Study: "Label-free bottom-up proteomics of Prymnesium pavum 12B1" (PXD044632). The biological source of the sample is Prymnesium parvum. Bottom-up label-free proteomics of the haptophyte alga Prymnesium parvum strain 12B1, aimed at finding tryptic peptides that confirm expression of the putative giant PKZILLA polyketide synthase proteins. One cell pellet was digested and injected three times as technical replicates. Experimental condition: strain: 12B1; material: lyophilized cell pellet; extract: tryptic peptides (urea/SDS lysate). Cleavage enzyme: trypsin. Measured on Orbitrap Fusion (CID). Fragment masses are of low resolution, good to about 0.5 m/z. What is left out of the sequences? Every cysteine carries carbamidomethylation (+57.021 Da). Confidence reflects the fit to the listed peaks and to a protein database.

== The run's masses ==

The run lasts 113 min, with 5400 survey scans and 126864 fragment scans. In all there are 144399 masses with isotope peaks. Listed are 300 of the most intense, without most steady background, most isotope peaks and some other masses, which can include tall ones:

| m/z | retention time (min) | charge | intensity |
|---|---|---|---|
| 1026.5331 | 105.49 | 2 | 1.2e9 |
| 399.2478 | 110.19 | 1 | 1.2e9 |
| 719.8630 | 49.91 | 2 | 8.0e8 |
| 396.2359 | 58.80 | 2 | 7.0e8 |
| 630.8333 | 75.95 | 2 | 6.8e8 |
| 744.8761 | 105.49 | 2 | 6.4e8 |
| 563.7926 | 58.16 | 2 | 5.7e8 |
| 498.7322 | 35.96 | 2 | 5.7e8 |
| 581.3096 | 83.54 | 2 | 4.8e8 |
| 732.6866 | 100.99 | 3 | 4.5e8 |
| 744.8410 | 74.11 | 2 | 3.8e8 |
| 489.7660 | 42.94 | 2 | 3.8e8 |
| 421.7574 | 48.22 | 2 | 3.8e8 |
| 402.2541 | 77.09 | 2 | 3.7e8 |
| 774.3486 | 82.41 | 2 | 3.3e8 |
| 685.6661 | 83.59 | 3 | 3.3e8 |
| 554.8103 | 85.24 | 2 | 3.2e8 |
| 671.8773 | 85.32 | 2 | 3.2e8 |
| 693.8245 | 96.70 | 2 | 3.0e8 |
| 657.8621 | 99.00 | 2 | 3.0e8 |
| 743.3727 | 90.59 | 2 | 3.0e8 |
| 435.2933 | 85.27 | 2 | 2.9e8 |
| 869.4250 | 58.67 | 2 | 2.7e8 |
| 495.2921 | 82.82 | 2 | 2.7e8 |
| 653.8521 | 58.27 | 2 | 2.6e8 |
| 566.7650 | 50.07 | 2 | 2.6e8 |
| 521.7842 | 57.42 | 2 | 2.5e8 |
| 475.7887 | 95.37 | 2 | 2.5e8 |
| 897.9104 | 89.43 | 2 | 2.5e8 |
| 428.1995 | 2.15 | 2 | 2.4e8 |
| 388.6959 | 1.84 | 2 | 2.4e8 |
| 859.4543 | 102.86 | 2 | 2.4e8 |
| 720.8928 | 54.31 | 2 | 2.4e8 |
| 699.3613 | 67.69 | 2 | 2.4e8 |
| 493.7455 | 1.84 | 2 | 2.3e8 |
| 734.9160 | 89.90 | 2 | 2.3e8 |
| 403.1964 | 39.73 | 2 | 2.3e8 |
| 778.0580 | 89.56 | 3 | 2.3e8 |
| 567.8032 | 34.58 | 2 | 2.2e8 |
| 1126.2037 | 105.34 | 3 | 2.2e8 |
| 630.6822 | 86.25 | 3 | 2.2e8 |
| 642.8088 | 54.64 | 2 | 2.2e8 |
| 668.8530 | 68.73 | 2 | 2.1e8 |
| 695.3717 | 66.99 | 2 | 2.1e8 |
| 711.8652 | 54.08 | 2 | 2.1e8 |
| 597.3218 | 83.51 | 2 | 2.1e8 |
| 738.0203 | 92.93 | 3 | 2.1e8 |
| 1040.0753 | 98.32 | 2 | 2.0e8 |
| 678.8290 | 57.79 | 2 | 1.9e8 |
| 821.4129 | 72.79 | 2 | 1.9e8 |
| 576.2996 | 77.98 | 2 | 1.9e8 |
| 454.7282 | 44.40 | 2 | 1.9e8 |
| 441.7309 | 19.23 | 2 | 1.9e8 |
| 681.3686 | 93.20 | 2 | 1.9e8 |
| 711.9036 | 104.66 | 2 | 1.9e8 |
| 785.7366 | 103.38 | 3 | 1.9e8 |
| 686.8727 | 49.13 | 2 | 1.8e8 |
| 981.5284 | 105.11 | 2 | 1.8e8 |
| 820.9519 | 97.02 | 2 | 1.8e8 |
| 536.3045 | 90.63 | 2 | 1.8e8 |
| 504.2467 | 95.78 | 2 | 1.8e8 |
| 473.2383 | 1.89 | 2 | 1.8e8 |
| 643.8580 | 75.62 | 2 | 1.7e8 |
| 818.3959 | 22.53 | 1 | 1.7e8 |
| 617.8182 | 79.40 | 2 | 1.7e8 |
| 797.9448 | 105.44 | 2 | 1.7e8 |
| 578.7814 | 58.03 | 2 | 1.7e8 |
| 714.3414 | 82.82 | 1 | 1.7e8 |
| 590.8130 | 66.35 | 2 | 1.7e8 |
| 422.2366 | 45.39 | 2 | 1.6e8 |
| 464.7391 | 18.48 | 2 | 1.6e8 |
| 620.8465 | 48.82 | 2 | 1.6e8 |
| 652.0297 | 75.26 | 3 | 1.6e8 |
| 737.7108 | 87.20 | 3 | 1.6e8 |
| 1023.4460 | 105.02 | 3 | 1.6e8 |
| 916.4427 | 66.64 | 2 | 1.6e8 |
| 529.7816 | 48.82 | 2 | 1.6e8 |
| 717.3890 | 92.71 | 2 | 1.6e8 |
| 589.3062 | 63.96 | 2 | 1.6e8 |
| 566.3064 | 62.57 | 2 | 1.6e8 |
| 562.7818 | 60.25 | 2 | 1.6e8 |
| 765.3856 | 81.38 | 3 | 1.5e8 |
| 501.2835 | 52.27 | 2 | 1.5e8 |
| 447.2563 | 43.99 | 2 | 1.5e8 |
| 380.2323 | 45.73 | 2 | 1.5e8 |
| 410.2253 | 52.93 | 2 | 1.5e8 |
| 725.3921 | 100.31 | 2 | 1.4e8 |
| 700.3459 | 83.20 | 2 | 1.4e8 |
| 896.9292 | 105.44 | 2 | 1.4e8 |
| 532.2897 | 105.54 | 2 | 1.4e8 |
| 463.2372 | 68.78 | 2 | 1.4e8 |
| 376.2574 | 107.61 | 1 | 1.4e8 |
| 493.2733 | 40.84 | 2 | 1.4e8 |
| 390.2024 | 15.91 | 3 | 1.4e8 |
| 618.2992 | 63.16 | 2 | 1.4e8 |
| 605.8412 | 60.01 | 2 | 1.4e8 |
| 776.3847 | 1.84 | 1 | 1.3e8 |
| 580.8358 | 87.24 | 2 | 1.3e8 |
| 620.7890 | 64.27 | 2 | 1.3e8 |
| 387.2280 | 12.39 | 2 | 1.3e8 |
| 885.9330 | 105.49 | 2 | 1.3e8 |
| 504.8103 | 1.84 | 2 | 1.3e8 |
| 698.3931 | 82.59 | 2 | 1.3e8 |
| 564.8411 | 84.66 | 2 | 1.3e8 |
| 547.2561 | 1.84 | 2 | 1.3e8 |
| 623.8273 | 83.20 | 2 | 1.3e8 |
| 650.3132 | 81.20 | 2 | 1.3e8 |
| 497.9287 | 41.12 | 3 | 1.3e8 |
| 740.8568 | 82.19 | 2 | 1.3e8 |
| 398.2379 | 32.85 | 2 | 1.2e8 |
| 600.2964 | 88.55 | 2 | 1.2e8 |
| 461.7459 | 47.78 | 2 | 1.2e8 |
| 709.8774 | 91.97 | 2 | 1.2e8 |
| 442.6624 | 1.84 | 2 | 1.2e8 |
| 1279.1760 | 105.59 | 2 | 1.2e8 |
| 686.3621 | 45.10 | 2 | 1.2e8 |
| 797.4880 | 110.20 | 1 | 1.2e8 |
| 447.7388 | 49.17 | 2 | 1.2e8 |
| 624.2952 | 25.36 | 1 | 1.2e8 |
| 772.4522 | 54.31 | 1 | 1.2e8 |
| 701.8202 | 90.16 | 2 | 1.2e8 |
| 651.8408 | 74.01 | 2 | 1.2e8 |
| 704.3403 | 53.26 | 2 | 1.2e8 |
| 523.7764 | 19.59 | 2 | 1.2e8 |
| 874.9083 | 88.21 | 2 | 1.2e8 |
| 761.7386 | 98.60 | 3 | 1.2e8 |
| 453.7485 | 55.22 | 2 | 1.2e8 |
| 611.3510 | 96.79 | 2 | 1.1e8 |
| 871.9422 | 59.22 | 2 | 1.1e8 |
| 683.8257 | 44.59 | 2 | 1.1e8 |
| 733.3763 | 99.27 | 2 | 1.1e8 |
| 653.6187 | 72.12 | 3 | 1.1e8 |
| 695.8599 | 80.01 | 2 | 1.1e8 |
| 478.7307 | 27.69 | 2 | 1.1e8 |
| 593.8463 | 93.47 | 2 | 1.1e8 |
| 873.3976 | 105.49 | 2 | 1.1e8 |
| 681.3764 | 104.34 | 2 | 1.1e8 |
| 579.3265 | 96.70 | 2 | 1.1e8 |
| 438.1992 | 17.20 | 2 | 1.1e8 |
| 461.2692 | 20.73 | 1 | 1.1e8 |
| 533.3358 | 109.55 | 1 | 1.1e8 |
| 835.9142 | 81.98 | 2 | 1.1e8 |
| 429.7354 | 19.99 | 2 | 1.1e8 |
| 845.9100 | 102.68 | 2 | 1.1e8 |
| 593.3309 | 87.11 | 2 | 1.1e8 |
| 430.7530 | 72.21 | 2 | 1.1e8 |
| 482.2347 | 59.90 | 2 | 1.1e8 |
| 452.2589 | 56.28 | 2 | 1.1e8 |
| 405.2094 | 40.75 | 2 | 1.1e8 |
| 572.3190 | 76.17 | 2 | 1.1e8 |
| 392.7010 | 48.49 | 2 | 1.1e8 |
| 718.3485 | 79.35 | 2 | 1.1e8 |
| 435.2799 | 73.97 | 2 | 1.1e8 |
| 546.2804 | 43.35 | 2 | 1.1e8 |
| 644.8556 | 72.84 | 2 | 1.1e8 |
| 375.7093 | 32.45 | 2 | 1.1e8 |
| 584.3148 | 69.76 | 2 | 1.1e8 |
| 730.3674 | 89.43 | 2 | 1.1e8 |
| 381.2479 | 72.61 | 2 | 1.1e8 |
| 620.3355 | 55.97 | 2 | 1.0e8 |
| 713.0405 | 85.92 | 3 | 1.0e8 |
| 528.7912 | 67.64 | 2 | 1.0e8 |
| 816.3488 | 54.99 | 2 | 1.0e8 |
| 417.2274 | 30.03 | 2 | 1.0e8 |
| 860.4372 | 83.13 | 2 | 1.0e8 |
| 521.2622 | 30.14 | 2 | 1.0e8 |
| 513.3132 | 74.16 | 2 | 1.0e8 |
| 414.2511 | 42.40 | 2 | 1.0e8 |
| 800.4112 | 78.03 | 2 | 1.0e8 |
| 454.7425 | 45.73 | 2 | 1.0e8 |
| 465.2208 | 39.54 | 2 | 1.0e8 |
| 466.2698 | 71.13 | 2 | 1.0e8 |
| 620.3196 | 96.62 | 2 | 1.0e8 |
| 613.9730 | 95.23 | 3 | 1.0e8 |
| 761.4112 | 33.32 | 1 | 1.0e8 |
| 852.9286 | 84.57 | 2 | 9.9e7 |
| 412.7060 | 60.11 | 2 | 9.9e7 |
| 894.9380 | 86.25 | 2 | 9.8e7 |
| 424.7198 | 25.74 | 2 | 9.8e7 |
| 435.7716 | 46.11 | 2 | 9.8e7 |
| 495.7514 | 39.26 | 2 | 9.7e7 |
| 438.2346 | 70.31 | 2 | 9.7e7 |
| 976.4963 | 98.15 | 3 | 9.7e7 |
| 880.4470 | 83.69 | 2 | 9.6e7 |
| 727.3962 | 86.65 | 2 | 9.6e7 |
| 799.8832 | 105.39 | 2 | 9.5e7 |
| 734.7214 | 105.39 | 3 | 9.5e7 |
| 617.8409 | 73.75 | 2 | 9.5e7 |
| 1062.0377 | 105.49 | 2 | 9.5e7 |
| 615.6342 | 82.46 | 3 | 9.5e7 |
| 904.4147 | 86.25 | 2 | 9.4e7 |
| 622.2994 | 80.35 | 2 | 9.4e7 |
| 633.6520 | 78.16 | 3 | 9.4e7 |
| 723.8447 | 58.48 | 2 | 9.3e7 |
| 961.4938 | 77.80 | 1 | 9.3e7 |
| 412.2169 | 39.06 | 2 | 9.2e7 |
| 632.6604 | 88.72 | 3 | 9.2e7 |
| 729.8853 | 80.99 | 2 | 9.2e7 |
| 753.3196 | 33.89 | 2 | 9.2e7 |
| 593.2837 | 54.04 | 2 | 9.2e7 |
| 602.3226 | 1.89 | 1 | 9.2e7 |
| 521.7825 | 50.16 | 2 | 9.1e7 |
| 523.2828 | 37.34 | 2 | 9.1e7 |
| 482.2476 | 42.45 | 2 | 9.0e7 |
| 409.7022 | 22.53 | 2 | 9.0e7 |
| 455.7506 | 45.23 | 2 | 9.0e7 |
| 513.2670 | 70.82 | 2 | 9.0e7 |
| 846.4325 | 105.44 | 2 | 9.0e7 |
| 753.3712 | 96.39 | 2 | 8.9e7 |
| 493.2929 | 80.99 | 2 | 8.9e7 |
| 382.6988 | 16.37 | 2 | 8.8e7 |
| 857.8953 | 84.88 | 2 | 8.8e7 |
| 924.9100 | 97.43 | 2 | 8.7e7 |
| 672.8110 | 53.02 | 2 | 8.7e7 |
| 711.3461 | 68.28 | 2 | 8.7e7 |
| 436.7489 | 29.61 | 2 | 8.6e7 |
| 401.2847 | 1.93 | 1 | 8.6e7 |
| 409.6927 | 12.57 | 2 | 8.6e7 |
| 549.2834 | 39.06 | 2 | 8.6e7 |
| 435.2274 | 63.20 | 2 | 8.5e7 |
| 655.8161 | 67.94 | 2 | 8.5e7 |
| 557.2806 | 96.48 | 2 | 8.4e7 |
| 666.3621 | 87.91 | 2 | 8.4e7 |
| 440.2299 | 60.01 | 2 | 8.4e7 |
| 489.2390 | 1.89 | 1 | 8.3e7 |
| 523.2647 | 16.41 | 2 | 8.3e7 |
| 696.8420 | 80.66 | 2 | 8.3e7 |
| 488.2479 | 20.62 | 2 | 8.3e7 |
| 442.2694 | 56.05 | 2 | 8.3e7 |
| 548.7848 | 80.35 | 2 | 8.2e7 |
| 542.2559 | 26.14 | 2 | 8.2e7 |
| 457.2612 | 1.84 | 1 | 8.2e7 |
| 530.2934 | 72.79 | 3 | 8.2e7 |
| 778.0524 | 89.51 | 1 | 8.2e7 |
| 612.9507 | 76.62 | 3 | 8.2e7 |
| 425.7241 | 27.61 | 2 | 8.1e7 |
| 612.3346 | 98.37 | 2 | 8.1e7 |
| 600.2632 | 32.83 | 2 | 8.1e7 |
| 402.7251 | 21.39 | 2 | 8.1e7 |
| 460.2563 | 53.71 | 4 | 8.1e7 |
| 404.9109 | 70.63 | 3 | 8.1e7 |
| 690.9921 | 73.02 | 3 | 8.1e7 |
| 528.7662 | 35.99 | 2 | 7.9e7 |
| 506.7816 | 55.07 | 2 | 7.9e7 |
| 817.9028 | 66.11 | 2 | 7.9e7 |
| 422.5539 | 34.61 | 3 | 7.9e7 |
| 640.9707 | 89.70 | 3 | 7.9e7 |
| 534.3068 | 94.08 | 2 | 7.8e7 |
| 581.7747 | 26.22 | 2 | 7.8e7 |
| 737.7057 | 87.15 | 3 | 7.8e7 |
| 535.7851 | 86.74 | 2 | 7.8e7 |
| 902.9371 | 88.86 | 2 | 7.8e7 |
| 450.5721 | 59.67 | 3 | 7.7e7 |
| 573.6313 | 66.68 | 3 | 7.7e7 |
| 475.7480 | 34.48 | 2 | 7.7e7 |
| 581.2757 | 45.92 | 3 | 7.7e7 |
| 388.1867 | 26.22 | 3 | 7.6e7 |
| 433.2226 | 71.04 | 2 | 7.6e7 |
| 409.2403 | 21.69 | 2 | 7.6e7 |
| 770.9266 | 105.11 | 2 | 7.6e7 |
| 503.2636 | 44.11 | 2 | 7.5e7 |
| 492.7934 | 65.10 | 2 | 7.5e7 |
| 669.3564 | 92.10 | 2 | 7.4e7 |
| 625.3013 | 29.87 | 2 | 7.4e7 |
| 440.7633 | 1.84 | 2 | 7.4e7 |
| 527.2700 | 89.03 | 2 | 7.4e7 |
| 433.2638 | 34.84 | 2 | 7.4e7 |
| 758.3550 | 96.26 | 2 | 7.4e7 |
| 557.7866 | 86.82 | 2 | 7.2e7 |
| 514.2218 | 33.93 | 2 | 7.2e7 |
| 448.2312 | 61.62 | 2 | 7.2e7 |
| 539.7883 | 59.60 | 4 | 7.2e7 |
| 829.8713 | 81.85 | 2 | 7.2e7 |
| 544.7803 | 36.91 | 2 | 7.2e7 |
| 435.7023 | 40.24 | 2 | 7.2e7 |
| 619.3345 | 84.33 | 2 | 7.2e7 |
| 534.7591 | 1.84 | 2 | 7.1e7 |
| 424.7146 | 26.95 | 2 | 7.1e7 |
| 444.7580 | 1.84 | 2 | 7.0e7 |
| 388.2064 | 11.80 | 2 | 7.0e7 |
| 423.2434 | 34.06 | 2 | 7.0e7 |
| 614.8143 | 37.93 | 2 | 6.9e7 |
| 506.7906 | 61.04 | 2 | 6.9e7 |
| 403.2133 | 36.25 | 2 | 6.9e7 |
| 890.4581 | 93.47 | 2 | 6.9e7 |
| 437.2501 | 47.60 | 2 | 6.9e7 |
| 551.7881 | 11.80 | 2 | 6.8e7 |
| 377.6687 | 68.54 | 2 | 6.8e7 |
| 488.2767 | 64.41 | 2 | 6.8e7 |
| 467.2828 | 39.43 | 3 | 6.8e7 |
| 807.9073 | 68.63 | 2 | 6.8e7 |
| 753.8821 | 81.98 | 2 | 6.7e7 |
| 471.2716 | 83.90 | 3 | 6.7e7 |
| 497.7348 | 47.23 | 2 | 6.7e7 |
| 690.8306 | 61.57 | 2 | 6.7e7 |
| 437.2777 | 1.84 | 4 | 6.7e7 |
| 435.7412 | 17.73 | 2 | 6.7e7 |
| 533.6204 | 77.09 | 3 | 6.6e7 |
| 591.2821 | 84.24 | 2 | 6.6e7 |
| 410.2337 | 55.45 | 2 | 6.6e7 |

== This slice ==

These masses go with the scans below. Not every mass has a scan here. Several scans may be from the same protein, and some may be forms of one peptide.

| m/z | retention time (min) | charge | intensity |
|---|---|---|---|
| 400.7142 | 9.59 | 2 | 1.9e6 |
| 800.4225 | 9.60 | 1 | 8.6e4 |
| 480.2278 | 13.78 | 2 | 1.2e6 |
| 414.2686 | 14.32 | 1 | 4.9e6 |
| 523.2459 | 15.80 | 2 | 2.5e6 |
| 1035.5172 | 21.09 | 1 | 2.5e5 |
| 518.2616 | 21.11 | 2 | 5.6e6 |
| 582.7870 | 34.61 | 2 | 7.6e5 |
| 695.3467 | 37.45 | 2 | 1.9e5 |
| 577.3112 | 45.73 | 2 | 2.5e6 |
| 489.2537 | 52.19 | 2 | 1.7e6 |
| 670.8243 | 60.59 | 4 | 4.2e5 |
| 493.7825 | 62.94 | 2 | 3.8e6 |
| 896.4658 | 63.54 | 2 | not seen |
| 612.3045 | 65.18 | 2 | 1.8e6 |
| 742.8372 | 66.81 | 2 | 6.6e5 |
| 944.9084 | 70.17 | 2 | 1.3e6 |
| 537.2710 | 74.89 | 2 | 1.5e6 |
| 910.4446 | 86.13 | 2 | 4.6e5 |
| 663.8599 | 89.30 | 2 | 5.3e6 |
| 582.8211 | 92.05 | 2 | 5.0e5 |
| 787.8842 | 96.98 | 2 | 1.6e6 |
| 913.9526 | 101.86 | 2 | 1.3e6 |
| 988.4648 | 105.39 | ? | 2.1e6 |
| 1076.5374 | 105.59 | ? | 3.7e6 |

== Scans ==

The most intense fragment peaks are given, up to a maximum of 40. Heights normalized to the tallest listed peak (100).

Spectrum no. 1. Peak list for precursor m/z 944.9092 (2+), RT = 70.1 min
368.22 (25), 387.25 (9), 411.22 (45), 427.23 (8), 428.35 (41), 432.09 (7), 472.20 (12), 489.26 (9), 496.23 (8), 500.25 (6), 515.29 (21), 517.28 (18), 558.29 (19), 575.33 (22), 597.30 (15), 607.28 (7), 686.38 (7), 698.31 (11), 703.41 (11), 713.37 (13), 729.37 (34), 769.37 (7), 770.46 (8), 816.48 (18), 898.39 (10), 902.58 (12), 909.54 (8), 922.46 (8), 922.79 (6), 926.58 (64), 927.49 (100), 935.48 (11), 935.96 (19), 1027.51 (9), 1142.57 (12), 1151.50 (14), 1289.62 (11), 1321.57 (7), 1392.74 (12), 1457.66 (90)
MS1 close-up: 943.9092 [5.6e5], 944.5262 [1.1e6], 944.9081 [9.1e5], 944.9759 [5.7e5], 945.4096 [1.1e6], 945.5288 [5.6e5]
Identified fragments:
432.09 → b(5)
597.30 → y(5)
698.31 → y(6)
729.37 → b(8)-H2O or y(13)++
769.37 → y(7)
898.39 → y(8)
935.96 → precursor-H2O++
1027.51 → y(9)
1142.57 → y(10)
1289.62 → y(11)
1457.66 → y(13)
Top hit: SSAGEPAFDEEATSAYTR, probability 90%
From: Methyltransferase domain-containing protein (AB1Y20_014994, A0AB34K033)

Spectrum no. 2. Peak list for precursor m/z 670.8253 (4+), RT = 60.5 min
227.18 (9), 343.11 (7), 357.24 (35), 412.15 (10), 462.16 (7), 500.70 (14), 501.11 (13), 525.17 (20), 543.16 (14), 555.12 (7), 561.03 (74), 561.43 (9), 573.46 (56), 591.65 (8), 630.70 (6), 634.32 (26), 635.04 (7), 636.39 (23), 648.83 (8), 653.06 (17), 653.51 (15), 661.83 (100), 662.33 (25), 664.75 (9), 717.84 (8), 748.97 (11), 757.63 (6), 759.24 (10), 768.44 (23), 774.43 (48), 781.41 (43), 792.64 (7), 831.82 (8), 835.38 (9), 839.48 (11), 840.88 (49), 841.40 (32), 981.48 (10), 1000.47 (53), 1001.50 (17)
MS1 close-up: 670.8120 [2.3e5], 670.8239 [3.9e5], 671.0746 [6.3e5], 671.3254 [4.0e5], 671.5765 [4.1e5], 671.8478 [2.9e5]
Identified fragments:
500.70 → b(9)++
555.12 → y(16)-H2O+++
561.03 → y(16)+++
573.46 → y(11)++
636.39 → y(18)+++
717.84 → b(13)++
748.97 → y(14)++
759.24 → b(14)-H2O++
768.44 → b(14)++
774.43 → b(7)
792.64 → y(15)++
835.38 → y(8)
840.88 → y(16)++
1000.47 → b(9)
1001.50 → b(9) iso1
Top hit: FHSFPASPEPSYSTPGRPPPANPSR, probability 90%
From: Magnesium transporter (AB1Y20_021554, A0AB34JMI6)

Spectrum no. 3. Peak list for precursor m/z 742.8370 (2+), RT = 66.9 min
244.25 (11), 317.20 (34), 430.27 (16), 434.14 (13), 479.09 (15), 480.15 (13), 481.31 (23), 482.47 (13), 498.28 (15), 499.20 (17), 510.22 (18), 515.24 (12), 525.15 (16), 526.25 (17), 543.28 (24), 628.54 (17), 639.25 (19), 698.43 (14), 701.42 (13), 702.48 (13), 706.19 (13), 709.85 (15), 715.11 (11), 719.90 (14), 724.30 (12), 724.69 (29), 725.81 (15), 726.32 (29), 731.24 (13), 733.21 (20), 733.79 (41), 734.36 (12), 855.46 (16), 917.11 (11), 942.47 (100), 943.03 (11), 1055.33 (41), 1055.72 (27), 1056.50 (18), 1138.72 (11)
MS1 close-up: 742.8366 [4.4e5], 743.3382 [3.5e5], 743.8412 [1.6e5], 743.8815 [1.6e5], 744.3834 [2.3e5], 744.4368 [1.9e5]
Identified fragments:
317.20 → b(3)
430.27 → b(4)
510.22 → y(4)
515.24 → a(5)
525.15 → b(5)-H2O
526.25 → b(5)-NH3
543.28 → b(5)
639.25 → y(5)
726.32 → y(6)
733.79 → precursor-H2O++
855.46 → y(7)
942.47 → y(8)
1055.33 → y(9)
1138.72 → b(10)
Top hit: SNDLLSESEYEAK, probability 99%
From: Magnesium transporter (AB1Y20_021554, A0AB34JMI6)

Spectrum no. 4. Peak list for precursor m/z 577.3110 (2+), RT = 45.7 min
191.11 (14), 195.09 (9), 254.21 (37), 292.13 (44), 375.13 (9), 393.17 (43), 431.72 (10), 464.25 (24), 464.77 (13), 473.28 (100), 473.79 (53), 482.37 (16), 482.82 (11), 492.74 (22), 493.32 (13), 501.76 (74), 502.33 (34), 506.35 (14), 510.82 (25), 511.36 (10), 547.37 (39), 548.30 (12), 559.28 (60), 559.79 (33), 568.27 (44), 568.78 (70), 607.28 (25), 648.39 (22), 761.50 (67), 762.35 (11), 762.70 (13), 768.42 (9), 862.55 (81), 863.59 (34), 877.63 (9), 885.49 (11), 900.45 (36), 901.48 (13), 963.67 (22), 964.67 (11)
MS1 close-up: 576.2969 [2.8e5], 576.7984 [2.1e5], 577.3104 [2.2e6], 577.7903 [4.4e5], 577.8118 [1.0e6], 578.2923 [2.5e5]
Identified fragments:
191.11 → y(2)
254.21 → b(2)
292.13 → y(3)
375.13 → y(4)-H2O
393.17 → y(4)
482.37 → b(9)++
506.35 → y(5)
510.82 → b(10)++
547.37 → b(5)
548.30 → b(5) iso1
568.27 → precursor-H2O++
607.28 → y(6)
648.39 → b(6)
761.50 → b(7)
762.35 → b(7) iso1
862.55 → b(8)
863.59 → b(8) iso1
900.45 → y(9)
901.48 → y(9) iso1
963.67 → b(9)
964.67 → b(9) iso1
Top hit: RPPPVTLTTGD, probability 99%
From: Uncharacterized protein (AB1Y20_000745, A0AB34K9J8)

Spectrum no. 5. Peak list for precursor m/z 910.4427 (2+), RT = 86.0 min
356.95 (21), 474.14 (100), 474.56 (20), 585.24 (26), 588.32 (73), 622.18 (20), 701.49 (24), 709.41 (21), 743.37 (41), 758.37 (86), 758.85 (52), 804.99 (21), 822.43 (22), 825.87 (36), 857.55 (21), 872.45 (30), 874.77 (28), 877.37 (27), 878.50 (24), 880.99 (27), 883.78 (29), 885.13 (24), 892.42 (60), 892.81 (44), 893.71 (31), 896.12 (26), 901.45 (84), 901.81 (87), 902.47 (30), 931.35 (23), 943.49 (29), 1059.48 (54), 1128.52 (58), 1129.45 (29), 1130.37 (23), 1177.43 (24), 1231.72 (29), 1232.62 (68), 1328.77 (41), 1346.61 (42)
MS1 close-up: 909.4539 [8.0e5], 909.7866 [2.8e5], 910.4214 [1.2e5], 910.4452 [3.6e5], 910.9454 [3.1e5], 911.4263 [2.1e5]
Identified fragments:
709.41 → y(6)
877.37 → b(8)
901.81 → precursor-H2O++
943.49 → y(8)
1128.52 → y(10)
1129.45 → y(10) iso1
Top hit: KYDADVANSFYNLATK, probability 60%
From: Methyltransferase type 11 domain-containing protein (AB1Y20_001905, A0AB34J6E6), if the peptide is right

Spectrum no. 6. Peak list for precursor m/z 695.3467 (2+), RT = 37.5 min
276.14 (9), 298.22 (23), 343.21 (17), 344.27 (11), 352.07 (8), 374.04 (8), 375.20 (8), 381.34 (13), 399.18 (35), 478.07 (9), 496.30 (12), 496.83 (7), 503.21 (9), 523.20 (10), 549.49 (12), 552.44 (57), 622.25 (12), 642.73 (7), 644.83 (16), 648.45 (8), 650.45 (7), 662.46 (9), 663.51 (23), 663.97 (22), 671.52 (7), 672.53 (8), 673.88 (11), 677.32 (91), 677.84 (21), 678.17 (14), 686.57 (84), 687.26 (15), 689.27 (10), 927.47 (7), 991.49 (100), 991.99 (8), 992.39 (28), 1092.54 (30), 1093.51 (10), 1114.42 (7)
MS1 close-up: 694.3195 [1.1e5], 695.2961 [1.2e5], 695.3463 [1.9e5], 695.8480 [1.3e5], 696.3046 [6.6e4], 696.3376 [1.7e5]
Identified fragments:
276.14 → y(2)
298.22 → b(3)
375.20 → y(3)
381.34 → b(4)-H2O
399.18 → b(4)
496.30 → b(5)
644.83 → y(12)++
686.57 → precursor-H2O++
927.47 → b(9)-NH3
991.49 → y(9)
1092.54 → y(10)
1093.51 → y(10) iso1
1114.42 → b(11)
Top hit: TPVTPEM[Oxidation]TAAVEK, probability 99%
From: Probable threonine--tRNA ligase, cytoplasmic (AB1Y20_004623, A0AB34IZL9)

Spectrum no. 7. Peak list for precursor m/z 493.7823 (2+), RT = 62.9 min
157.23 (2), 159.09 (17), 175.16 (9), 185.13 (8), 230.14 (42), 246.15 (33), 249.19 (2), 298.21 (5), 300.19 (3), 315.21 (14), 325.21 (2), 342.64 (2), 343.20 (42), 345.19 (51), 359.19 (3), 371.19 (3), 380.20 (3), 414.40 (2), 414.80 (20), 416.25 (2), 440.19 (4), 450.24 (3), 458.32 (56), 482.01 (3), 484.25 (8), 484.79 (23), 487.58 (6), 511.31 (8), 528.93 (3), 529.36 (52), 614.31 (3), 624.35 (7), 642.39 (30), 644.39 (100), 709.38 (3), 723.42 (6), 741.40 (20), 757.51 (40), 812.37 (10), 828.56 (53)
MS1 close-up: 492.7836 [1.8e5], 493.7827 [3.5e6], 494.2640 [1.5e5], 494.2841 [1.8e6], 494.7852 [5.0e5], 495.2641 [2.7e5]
Identified fragments:
159.09 → b(2)
175.16 → y(1)
230.14 → b(3)
246.15 → y(2)
315.21 → a(4)
325.21 → b(4)-H2O
343.20 → b(4)
345.19 → y(3)
414.80 → y(8)++
440.19 → b(5)-H2O
450.24 → y(9)++
458.32 → y(4)
484.79 → precursor-H2O++
529.36 → y(5)
624.35 → b(7)-H2O
642.39 → b(7)
644.39 → y(6)
723.42 → b(8)-H2O
741.40 → b(8)
757.51 → y(7)
812.37 → b(9)
828.56 → y(8)
Top hit: SAALDAIVAR, probability 99%
From: Probable threonine--tRNA ligase, cytoplasmic (AB1Y20_004623, A0AB34IZL9)

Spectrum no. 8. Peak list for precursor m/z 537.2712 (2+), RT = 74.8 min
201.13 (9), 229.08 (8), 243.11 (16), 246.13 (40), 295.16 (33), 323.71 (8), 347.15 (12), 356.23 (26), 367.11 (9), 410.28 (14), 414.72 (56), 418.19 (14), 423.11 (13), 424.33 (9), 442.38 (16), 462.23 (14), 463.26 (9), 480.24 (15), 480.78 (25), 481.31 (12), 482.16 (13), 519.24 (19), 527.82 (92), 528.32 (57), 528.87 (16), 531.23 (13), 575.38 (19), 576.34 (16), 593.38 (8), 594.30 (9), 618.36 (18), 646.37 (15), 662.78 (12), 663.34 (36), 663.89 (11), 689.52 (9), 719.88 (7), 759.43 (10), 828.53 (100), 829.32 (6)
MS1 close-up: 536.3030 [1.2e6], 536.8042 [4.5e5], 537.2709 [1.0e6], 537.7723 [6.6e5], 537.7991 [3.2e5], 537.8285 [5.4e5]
Identified fragments:
229.08 → b(2)-NH3
246.13 → b(2)
347.15 → y(3)
414.72 → y(8)++
418.19 → y(4)
527.82 → precursor-H2O++
531.23 → y(5)
618.36 → y(6)
828.53 → y(8)
Top hit: MNPLSLADGR, probability 99%
From: Methyltransferase domain-containing protein (AB1Y20_014994, A0AB34K033)

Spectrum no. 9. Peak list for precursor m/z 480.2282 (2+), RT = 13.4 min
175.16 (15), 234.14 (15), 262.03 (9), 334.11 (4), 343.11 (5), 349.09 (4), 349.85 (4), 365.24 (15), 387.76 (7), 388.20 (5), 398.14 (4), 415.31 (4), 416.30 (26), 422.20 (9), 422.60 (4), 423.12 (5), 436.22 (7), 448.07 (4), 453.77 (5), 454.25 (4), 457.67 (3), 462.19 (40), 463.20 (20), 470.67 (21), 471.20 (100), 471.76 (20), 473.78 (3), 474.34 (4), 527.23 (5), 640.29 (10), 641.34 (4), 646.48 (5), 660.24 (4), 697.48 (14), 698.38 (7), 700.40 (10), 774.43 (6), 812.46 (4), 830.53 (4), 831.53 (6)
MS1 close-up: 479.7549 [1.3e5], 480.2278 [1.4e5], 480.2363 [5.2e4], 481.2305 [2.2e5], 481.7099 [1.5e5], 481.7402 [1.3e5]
Identified fragments:
175.16 → y(1)
387.76 → y(6)++
415.31 → b(4)
416.30 → y(3)
471.20 → precursor-H2O++
640.29 → b(6)-NH3
641.34 → b(6)-NH3 iso1
660.24 → y(5)
774.43 → y(6)
831.53 → y(7)
Top hit: QGNDELQR, probability 99%
From: Probable threonine--tRNA ligase, cytoplasmic (AB1Y20_004623, A0AB34IZL9)

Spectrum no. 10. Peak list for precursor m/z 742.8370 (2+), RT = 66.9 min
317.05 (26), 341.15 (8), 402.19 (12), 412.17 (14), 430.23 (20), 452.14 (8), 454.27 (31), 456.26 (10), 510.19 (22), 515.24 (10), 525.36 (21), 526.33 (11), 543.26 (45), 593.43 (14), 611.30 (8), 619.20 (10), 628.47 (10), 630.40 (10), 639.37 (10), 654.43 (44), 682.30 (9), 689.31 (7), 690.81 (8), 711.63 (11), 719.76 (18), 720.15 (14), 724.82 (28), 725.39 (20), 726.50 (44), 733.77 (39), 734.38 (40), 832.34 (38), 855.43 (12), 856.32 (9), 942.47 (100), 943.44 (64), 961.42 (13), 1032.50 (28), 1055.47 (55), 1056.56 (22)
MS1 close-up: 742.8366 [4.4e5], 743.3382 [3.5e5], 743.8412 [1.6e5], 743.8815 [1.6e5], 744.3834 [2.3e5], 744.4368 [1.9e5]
Same precursor as scan 3 and at about the same time. The peaks in common include that scan's b(4), b(5), y(4), y(5), y(6), y(7), y(8) and y(9).
Identified fragments:
317.05 → b(3)
402.19 → a(4)
412.17 → b(4)-H2O
430.23 → b(4)
510.19 → y(4)
515.24 → a(5)
525.36 → b(5)-H2O
543.26 → b(5)
630.40 → b(6)
639.37 → y(5)
726.50 → y(6)
733.77 → precursor-H2O++
855.43 → y(7)
942.47 → y(8)
943.44 → y(8) iso1
1055.47 → y(9)
1056.56 → y(9) iso1
Top hit: SNDLLSESEYEAK, probability 99%
From: Magnesium transporter (AB1Y20_021554, A0AB34JMI6)

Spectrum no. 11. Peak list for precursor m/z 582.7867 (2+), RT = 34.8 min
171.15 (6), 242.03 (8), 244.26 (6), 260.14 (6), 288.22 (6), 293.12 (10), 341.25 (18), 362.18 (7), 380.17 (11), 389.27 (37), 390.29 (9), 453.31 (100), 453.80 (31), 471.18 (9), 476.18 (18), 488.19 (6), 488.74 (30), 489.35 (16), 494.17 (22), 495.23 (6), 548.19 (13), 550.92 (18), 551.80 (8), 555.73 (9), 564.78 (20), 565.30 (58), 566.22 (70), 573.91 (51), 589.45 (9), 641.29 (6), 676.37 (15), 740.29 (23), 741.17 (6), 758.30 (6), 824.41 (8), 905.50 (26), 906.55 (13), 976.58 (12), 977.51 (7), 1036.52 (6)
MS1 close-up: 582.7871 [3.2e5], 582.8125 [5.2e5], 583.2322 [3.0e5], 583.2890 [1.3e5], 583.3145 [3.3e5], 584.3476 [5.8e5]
Identified fragments:
242.03 → b(2)-NH3
288.22 → y(2)
389.27 → y(3)
390.29 → y(3) iso1
453.80 → y(8)++
471.18 → b(4)-H2O
488.19 → y(4)
489.35 → b(4)
548.19 → a(5)
573.91 → precursor-H2O++
589.45 → y(5)
676.37 → y(6)
758.30 → b(7)-H2O
Top hit: EEETSTVTIR, probability 99%
From: Probable threonine--tRNA ligase, cytoplasmic (AB1Y20_004623, A0AB34IZL9)

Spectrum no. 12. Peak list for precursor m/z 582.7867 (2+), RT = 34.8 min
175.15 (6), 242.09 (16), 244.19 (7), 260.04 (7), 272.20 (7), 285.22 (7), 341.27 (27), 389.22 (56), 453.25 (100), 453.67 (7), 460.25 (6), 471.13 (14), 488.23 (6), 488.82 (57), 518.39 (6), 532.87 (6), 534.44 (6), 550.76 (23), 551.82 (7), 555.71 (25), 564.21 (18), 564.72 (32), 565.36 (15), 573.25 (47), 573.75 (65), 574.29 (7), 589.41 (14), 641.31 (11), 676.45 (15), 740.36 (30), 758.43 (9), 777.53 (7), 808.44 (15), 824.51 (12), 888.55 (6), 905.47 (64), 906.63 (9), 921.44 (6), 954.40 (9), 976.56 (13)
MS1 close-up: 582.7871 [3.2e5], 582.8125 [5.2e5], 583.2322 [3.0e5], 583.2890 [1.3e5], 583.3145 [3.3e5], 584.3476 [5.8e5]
Same precursor as scan 11 and at about the same time. Recurring here: scan 11's y(3), y(4), y(5), y(6) and y(8)++.
Identified fragments:
175.15 → y(1)
389.22 → y(3)
453.67 → y(8)++
471.13 → b(4)-H2O
488.23 → y(4)
518.39 → y(9)++
573.75 → precursor-H2O++
589.41 → y(5)
676.45 → y(6)
758.43 → b(7)-H2O
777.53 → y(7)
888.55 → y(8)-H2O
Top hit: EEETSTVTIR, probability 99%
From: Probable threonine--tRNA ligase, cytoplasmic (AB1Y20_004623, A0AB34IZL9)

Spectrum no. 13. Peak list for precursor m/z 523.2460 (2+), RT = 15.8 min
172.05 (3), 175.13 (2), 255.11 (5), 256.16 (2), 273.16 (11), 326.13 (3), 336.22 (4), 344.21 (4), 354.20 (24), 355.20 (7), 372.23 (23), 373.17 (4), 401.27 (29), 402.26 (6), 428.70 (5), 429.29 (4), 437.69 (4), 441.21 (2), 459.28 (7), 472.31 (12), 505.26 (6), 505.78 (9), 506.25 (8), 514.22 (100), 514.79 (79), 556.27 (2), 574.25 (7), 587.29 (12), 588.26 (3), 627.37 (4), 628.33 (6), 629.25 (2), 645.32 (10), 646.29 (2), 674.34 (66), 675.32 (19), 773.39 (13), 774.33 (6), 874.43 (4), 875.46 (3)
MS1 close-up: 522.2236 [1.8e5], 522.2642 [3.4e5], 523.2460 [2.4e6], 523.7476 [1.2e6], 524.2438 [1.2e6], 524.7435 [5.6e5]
Identified fragments:
172.05 → b(2)
175.13 → y(1)
255.11 → b(3)-H2O
273.16 → b(3)
344.21 → a(4)
354.20 → b(4)-H2O
372.23 → b(4)
373.17 → b(4) iso1
401.27 → y(3)
402.26 → y(3) iso1
441.21 → b(5)-H2O
459.28 → b(5)
472.31 → y(4)
514.22 → precursor-H2O++
556.27 → b(6)-H2O
574.25 → b(6)
587.29 → y(5)
588.26 → y(5) iso1
627.37 → b(7)-H2O
628.33 → b(7)-NH3
629.25 → b(7)-NH3 iso1
645.32 → b(7)
646.29 → b(7) iso1
674.34 → y(6)
675.32 → y(6) iso1
773.39 → y(7)
774.33 → y(7) iso1
874.43 → y(8)
875.46 → y(8) iso1
Top hit: GNTVSDAPER, probability 99%
From: Magnesium transporter (AB1Y20_021554, A0AB34JMI6)

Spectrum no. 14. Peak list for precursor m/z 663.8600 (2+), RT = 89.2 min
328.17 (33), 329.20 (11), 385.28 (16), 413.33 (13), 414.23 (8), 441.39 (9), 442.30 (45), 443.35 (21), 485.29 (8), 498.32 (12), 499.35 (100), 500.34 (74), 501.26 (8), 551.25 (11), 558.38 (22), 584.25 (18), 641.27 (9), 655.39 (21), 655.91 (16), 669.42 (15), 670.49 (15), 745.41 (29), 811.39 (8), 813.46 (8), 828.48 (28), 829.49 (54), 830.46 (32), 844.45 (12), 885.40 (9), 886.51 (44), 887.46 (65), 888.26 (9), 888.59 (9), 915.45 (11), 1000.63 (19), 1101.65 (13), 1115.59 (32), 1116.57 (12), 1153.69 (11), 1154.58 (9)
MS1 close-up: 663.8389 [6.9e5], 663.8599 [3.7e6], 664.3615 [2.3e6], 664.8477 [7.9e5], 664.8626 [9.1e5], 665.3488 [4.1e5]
Identified fragments:
328.17 → b(3)
385.28 → y(3)
413.33 → a(4)
441.39 → b(4)
442.30 → y(4)
498.32 → b(5)
499.35 → y(5)
669.42 → y(7)
828.48 → b(8)
829.49 → y(8)
830.46 → y(8) iso1
885.40 → b(9)
886.51 → y(9)
Top hit: VLDLGCGIGGPLR, probability 99%
From: Methyltransferase type 11 domain-containing protein (AB1Y20_001905, A0AB34J6E6)

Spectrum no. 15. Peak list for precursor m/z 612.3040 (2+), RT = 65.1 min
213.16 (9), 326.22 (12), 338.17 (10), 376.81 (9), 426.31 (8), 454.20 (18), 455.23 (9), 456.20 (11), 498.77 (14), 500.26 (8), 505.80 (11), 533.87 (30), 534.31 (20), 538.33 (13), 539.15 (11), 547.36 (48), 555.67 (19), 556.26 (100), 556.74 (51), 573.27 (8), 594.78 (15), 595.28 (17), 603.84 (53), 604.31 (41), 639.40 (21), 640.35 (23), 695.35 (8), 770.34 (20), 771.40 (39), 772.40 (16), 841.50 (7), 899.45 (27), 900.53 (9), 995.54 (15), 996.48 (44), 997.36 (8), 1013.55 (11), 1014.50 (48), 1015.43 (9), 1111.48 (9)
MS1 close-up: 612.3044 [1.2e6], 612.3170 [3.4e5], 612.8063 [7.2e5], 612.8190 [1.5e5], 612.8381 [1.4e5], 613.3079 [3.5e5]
Identified fragments:
326.22 → b(3)
338.17 → y(2)
376.81 → y(6)-H2O++
426.31 → a(5)
454.20 → b(5)
538.33 → y(4)
556.26 → y(10)++
639.40 → y(5)
770.34 → y(6)
841.50 → y(7)
995.54 → y(9)-H2O
996.48 → y(9)-NH3
997.36 → y(9)-NH3 iso1
1013.55 → y(9)
Top hit: LPDGAMTTVYR, probability 99%
From: Probable threonine--tRNA ligase, cytoplasmic (AB1Y20_004623, A0AB34IZL9)

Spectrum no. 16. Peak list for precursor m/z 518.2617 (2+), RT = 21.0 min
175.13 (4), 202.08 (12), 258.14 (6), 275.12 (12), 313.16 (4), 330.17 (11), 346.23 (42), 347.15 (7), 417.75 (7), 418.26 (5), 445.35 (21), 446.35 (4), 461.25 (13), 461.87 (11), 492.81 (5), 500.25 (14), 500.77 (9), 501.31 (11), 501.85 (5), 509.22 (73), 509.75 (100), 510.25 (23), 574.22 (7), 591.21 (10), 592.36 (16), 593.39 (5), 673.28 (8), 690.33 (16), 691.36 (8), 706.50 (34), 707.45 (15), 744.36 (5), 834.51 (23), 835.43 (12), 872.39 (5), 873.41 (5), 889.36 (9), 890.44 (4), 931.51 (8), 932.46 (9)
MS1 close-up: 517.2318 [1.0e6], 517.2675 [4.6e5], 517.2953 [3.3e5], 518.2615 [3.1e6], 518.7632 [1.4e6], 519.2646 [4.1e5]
Identified fragments:
202.08 → b(2)
258.14 → y(2)-NH3
275.12 → y(2)
313.16 → b(3)-NH3
330.17 → b(3)
346.23 → y(3)
417.75 → y(7)++
445.35 → y(4)
446.35 → y(4) iso1
461.25 → y(8)++
509.75 → precursor-H2O++
574.22 → b(5)-NH3
591.21 → b(5)
592.36 → y(5)
593.39 → y(5) iso1
673.28 → b(6)-NH3
690.33 → b(6)
691.36 → b(6) iso1
706.50 → y(6)
707.45 → y(6) iso1
744.36 → b(7)-NH3
834.51 → y(7)
835.43 → y(7) iso1
872.39 → b(8)-NH3
889.36 → b(8)
890.44 → b(8) iso1
Top hit: NSQNFVAQK, probability 99%
From: Methyltransferase type 11 domain-containing protein (AB1Y20_001905, A0AB34J6E6)

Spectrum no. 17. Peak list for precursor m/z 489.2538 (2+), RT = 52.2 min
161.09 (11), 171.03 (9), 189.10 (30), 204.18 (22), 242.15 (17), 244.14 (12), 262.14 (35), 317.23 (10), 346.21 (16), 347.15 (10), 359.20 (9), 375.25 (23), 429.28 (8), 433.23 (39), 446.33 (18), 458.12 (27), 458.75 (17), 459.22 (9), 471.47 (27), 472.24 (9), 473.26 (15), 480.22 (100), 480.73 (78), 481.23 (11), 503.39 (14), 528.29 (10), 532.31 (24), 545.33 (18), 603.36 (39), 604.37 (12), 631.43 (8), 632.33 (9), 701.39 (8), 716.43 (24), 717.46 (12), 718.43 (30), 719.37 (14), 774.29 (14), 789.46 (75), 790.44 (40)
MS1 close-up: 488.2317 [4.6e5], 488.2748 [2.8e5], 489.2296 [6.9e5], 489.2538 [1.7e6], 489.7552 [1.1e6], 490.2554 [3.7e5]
Identified fragments:
161.09 → a(2)
171.03 → b(2)-H2O
189.10 → b(2)
204.18 → y(2)
242.15 → b(3)-H2O
317.23 → y(3)
480.22 → precursor-H2O++
503.39 → y(4)
631.43 → y(5)
701.39 → y(6)-NH3
718.43 → y(6)
719.37 → y(6) iso1
774.29 → b(7)
789.46 → y(7)
790.44 → y(7) iso1
Top hit: TSASQWLGK, probability 99%
From: Probable threonine--tRNA ligase, cytoplasmic (AB1Y20_004623, A0AB34IZL9)

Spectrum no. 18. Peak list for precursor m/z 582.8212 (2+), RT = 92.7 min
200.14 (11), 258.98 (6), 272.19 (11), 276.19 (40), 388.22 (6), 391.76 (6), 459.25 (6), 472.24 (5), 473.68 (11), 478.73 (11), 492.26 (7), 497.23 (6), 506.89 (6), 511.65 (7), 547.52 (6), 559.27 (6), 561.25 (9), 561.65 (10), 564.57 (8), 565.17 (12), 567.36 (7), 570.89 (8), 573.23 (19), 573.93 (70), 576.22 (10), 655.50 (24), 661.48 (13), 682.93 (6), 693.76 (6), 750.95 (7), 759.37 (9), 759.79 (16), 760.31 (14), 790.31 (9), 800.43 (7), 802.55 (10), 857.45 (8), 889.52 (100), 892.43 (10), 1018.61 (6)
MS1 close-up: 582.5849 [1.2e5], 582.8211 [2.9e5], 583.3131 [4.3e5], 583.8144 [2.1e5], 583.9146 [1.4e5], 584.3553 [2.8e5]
Identified fragments:
258.98 → b(2)-NH3
276.19 → b(2)
492.26 → b(4)-H2O
573.93 → precursor-H2O++
655.50 → y(7)
661.48 → b(6)-NH3
802.55 → y(8)
889.52 → y(9)
1018.61 → b(10)
Top hit: FQSFPAGLLGK, probability 90%
From: Magnesium transporter (AB1Y20_021554, A0AB34JMI6)

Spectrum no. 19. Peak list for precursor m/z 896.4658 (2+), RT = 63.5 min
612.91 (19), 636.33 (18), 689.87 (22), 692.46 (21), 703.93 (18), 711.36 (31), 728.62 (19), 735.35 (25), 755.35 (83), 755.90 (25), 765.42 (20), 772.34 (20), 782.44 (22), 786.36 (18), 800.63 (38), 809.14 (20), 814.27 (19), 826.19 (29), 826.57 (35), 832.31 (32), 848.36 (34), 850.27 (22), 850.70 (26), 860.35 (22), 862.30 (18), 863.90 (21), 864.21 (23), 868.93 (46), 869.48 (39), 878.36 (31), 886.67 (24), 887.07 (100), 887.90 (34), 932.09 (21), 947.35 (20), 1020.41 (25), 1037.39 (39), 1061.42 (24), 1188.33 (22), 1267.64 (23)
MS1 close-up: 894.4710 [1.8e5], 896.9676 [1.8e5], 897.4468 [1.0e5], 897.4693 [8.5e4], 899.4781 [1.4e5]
Identified fragments:
636.33 → b(6)-H2O
755.35 → y(7)
765.42 → b(7)-NH3
782.44 → b(7)
826.57 → y(8)
887.07 → precursor-H2O++
1037.39 → b(10)
1267.64 → y(12)
Top hit: LNPLSEQLAAPSATHSR, probability 90%
From: Probable threonine--tRNA ligase, cytoplasmic (AB1Y20_004623, A0AB34IZL9)

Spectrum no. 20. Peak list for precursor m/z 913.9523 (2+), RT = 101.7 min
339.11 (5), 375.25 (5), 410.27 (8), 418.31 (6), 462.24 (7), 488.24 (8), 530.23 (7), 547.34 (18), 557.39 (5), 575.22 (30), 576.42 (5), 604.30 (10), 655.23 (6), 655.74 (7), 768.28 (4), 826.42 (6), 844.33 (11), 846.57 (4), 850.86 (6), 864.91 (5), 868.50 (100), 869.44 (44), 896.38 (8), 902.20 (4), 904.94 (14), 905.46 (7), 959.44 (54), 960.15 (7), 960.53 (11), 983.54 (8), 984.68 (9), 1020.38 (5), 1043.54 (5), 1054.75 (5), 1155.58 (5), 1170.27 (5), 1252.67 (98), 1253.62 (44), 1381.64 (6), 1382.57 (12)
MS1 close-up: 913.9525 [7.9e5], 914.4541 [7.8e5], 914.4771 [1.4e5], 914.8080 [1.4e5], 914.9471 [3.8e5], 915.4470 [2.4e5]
Identified fragments:
375.25 → y(3)
418.31 → a(5)
488.24 → y(4)
547.34 → a(6)
557.39 → b(6)-H2O
575.22 → b(6)
576.42 → b(6) iso1
826.42 → b(9)-H2O
844.33 → b(9)
868.50 → y(7)
869.44 → y(7) iso1
904.94 → precursor-H2O++
959.44 → b(10)
983.54 → y(8)
1155.58 → y(10)
1252.67 → y(11)
1253.62 → y(11) iso1
1381.64 → y(12)
Top hit: IGGAFEPTADPPWLAER, probability 99%
From: Probable threonine--tRNA ligase, cytoplasmic (AB1Y20_004623, A0AB34IZL9)

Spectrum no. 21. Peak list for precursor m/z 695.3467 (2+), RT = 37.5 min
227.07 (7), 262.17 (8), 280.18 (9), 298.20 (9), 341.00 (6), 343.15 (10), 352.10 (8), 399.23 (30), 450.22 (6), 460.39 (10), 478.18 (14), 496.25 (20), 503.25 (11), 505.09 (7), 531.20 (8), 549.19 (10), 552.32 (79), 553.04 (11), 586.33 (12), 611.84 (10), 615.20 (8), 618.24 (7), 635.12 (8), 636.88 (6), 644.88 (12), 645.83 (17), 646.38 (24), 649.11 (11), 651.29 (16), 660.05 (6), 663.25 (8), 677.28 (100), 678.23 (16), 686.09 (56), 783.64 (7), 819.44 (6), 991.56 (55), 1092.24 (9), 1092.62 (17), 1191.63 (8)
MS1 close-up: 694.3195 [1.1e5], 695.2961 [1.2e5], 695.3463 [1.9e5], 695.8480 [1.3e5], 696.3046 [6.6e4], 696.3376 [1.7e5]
Same precursor as scan 6 and at about the same time. Shared peaks include scan 6's b(3), b(4), b(5), y(9), y(10) and y(12)++.
Identified fragments:
280.18 → b(3)-H2O
298.20 → b(3)
399.23 → b(4)
478.18 → b(5)-H2O
496.25 → b(5)
618.24 → y(6)
644.88 → y(12)++
686.09 → precursor-H2O++
991.56 → y(9)
1092.62 → y(10)
1191.63 → y(11)
Top hit: TPVTPEM[Oxidation]TAAVEK, probability 99%
From: Probable threonine--tRNA ligase, cytoplasmic (AB1Y20_004623, A0AB34IZL9)

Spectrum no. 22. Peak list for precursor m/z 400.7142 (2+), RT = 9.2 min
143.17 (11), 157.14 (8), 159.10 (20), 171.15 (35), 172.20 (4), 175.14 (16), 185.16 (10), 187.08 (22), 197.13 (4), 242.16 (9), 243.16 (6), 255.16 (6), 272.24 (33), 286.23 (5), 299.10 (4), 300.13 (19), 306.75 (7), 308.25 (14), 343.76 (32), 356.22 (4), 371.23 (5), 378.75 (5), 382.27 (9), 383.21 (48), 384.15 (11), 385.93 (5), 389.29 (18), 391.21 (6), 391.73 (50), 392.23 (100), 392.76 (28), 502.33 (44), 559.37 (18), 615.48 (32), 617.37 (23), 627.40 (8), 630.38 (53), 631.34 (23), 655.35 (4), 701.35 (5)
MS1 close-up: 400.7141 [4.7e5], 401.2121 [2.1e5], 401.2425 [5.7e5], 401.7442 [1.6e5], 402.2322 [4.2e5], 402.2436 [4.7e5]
Identified fragments:
143.17 → a(2)
157.14 → y(1)-H2O
171.15 → b(2)
175.14 → y(1)
242.16 → b(3)
286.23 → y(2)-H2O
299.10 → b(4)
306.75 → y(6)-H2O++
382.27 → b(5)-H2O
391.73 → precursor-H2O++
502.33 → y(4)
559.37 → y(5)
630.38 → y(6)
631.34 → y(6) iso1
701.35 → y(7)
Top hit: VAAGTPER, probability 90%
From: Uncharacterized protein (AB1Y20_000745, A0AB34K9J8)

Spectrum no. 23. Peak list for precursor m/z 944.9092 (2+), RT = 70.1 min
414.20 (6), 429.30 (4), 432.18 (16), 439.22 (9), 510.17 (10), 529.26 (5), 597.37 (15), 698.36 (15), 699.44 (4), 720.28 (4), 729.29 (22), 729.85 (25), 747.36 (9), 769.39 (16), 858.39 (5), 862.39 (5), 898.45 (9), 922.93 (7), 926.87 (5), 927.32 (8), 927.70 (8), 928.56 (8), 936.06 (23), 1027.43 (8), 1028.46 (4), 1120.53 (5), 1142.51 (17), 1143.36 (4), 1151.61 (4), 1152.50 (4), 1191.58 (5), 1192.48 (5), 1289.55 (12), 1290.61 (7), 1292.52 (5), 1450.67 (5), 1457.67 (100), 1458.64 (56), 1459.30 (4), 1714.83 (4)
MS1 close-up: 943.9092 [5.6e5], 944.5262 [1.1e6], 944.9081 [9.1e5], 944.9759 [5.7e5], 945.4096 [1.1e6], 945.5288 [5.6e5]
Same precursor as scan 1 and at about the same time. The peaks in common include scan 1's y(5), y(6), y(7), y(8), y(9), y(10), y(11) and y(13).
Identified fragments:
414.20 → b(5)-H2O
432.18 → b(5)
439.22 → y(3)
510.17 → y(4)
529.26 → b(6)
597.37 → y(5)
698.36 → y(6)
699.44 → y(6) iso1
729.29 → b(8)-H2O
747.36 → b(8)
769.39 → y(7)
862.39 → b(9)
898.45 → y(8)
936.06 → precursor-H2O++
1027.43 → y(9)
1028.46 → y(9) iso1
1120.53 → b(11)
1142.51 → y(10)
1143.36 → y(10) iso1
1191.58 → b(12)
1192.48 → b(12) iso1
1289.55 → y(11)
1290.61 → y(11) iso1
1292.52 → b(13)
1450.67 → b(15)
1457.67 → y(13)
1458.64 → y(13) iso1
Top hit: SSAGEPAFDEEATSAYTR, probability 99%
From: Methyltransferase domain-containing protein (AB1Y20_014994, A0AB34K033)

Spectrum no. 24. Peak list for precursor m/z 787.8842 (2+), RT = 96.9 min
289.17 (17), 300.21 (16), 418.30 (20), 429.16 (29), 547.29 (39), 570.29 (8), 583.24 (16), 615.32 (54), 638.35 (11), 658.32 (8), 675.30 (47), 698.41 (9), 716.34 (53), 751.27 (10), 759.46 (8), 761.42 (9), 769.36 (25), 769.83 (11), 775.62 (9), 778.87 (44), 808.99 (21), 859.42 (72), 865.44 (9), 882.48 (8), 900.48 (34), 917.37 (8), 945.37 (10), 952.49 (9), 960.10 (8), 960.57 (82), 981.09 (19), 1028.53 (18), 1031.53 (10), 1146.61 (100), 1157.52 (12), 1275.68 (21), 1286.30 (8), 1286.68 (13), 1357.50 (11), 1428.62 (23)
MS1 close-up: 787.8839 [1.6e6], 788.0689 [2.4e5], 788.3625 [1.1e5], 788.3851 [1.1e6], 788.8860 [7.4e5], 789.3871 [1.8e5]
Identified fragments:
289.17 → y(3)
300.21 → b(3)
418.30 → y(4)
429.16 → b(4)
547.29 → y(5)
615.32 → b(5)
638.35 → y(11)++
658.32 → y(6)-NH3
675.30 → y(6)
698.41 → b(6)-H2O
716.34 → b(6)
769.36 → b(7)-H2O
778.87 → precursor-H2O++
859.42 → y(8)
882.48 → b(8)-H2O
900.48 → b(8)
960.57 → y(9)
1028.53 → b(9)
1146.61 → y(10)
1157.52 → b(10)
1275.68 → y(11)
1286.68 → b(11)
1428.62 → b(13)
Top hit: DLAEWTALQEEAAK, probability 99%
From: Probable threonine--tRNA ligase, cytoplasmic (AB1Y20_004623, A0AB34IZL9)

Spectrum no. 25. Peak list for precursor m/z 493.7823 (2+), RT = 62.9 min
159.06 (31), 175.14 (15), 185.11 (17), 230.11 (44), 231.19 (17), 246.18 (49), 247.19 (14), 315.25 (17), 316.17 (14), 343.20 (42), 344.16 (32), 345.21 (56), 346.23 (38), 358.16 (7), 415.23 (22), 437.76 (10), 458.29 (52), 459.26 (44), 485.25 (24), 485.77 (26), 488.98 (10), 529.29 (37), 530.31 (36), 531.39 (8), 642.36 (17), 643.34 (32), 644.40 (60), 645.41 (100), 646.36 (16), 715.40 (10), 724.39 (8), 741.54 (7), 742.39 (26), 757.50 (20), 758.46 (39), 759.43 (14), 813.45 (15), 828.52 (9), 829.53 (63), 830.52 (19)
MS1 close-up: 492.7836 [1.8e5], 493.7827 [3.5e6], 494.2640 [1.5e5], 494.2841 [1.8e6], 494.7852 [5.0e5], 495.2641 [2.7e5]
The same precursor as scan 7 and at about the same time. Shared peaks include scan 7's y(1), y(2), y(3), y(4), y(6), y(7), y(8) and y(8)++.
Identified fragments:
159.06 → b(2)
175.14 → y(1)
230.11 → b(3)
246.18 → y(2)
315.25 → a(4)
343.20 → b(4)
345.21 → y(3)
415.23 → y(8)++
458.29 → y(4)
529.29 → y(5) or b(6)
642.36 → b(7)
644.40 → y(6)
741.54 → b(8)
757.50 → y(7)
828.52 → y(8)
Top hit: SAALDAIVAR, probability 99%
From: Probable threonine--tRNA ligase, cytoplasmic (AB1Y20_004623, A0AB34IZL9)

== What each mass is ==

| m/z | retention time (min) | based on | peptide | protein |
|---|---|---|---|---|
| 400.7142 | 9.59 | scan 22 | VAAGTPER | Uncharacterized protein (A0AB34K9J8) |
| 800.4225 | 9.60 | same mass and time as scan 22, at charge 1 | VAAGTPER | Uncharacterized protein (A0AB34K9J8) |
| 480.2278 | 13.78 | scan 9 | QGNDELQR | Probable threonine--tRNA ligase, cytoplasmic (A0AB34IZL9) |
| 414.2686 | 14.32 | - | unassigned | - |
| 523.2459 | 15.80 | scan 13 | GNTVSDAPER | Magnesium transporter (A0AB34JMI6) |
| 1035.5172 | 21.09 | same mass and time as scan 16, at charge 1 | NSQNFVAQK | Methyltransferase type 11 domain-containing protein (A0AB34J6E6) |
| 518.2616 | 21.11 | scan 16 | NSQNFVAQK | Methyltransferase type 11 domain-containing protein (A0AB34J6E6) |
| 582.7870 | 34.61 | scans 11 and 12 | EEETSTVTIR | Probable threonine--tRNA ligase, cytoplasmic (A0AB34IZL9) |
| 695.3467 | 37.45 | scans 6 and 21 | TPVTPEM[Oxidation]TAAVEK | Probable threonine--tRNA ligase, cytoplasmic (A0AB34IZL9) |
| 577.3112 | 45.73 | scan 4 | RPPPVTLTTGD | Uncharacterized protein (A0AB34K9J8) |
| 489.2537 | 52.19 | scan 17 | TSASQWLGK | Probable threonine--tRNA ligase, cytoplasmic (A0AB34IZL9) |
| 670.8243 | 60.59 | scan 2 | FHSFPASPEPSYSTPGRPPPANPSR | Magnesium transporter (A0AB34JMI6) |
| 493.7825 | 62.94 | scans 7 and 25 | SAALDAIVAR | Probable threonine--tRNA ligase, cytoplasmic (A0AB34IZL9) |
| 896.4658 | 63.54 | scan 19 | LNPLSEQLAAPSATHSR | Probable threonine--tRNA ligase, cytoplasmic (A0AB34IZL9) |
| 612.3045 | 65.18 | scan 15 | LPDGAMTTVYR | Probable threonine--tRNA ligase, cytoplasmic (A0AB34IZL9) |
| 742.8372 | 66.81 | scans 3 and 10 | SNDLLSESEYEAK | Magnesium transporter (A0AB34JMI6) |
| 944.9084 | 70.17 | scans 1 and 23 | SSAGEPAFDEEATSAYTR | Methyltransferase domain-containing protein (A0AB34K033) |
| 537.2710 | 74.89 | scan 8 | MNPLSLADGR | Methyltransferase domain-containing protein (A0AB34K033) |
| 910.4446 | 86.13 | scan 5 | KYDADVANSFYNLATK (uncertain) | Methyltransferase type 11 domain-containing protein (A0AB34J6E6), if the peptide is right |
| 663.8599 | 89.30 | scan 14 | VLDLGCGIGGPLR | Methyltransferase type 11 domain-containing protein (A0AB34J6E6) |
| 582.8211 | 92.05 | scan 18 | FQSFPAGLLGK | Magnesium transporter (A0AB34JMI6) |
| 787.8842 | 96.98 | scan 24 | DLAEWTALQEEAAK | Probable threonine--tRNA ligase, cytoplasmic (A0AB34IZL9) |
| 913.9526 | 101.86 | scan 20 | IGGAFEPTADPPWLAER | Probable threonine--tRNA ligase, cytoplasmic (A0AB34IZL9) |
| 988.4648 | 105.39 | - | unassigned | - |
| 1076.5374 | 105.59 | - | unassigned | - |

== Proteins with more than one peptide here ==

- Scans 1, 8 and 23: 2 peptides of Methyltransferase domain-containing protein (AB1Y20_014994, A0AB34K033). These scans cover residues 38-55 and 211-220 of its 313 residues.
- Scans 2, 3, 10, 13 and 18: 4 peptides of Magnesium transporter (AB1Y20_021554, A0AB34JMI6). These scans cover residues 366-375, 471-506 and 539-551 of its 561 residues.
- Scans 4 and 22: 2 peptides of Uncharacterized protein (AB1Y20_000745, A0AB34K9J8). These scans cover residues 165-183 of its 183 residues.
- Scans 6, 7, 9, 11, 12, 15, 17, 19, 20, 21, 24 and 25: 9 peptides of Probable threonine--tRNA ligase, cytoplasmic (AB1Y20_004623, A0AB34IZL9). These scans cover residues 18-34, 54-80, 229-241, 281-291, 318-334, 345-358 and 725-734 of its 762 residues.
- Scans 14 and 16: 2 peptides of Methyltransferase type 11 domain-containing protein (AB1Y20_001905, A0AB34J6E6). These scans cover residues 281-289 and 298-310 of its 551 residues. Scan 5 may belong here too.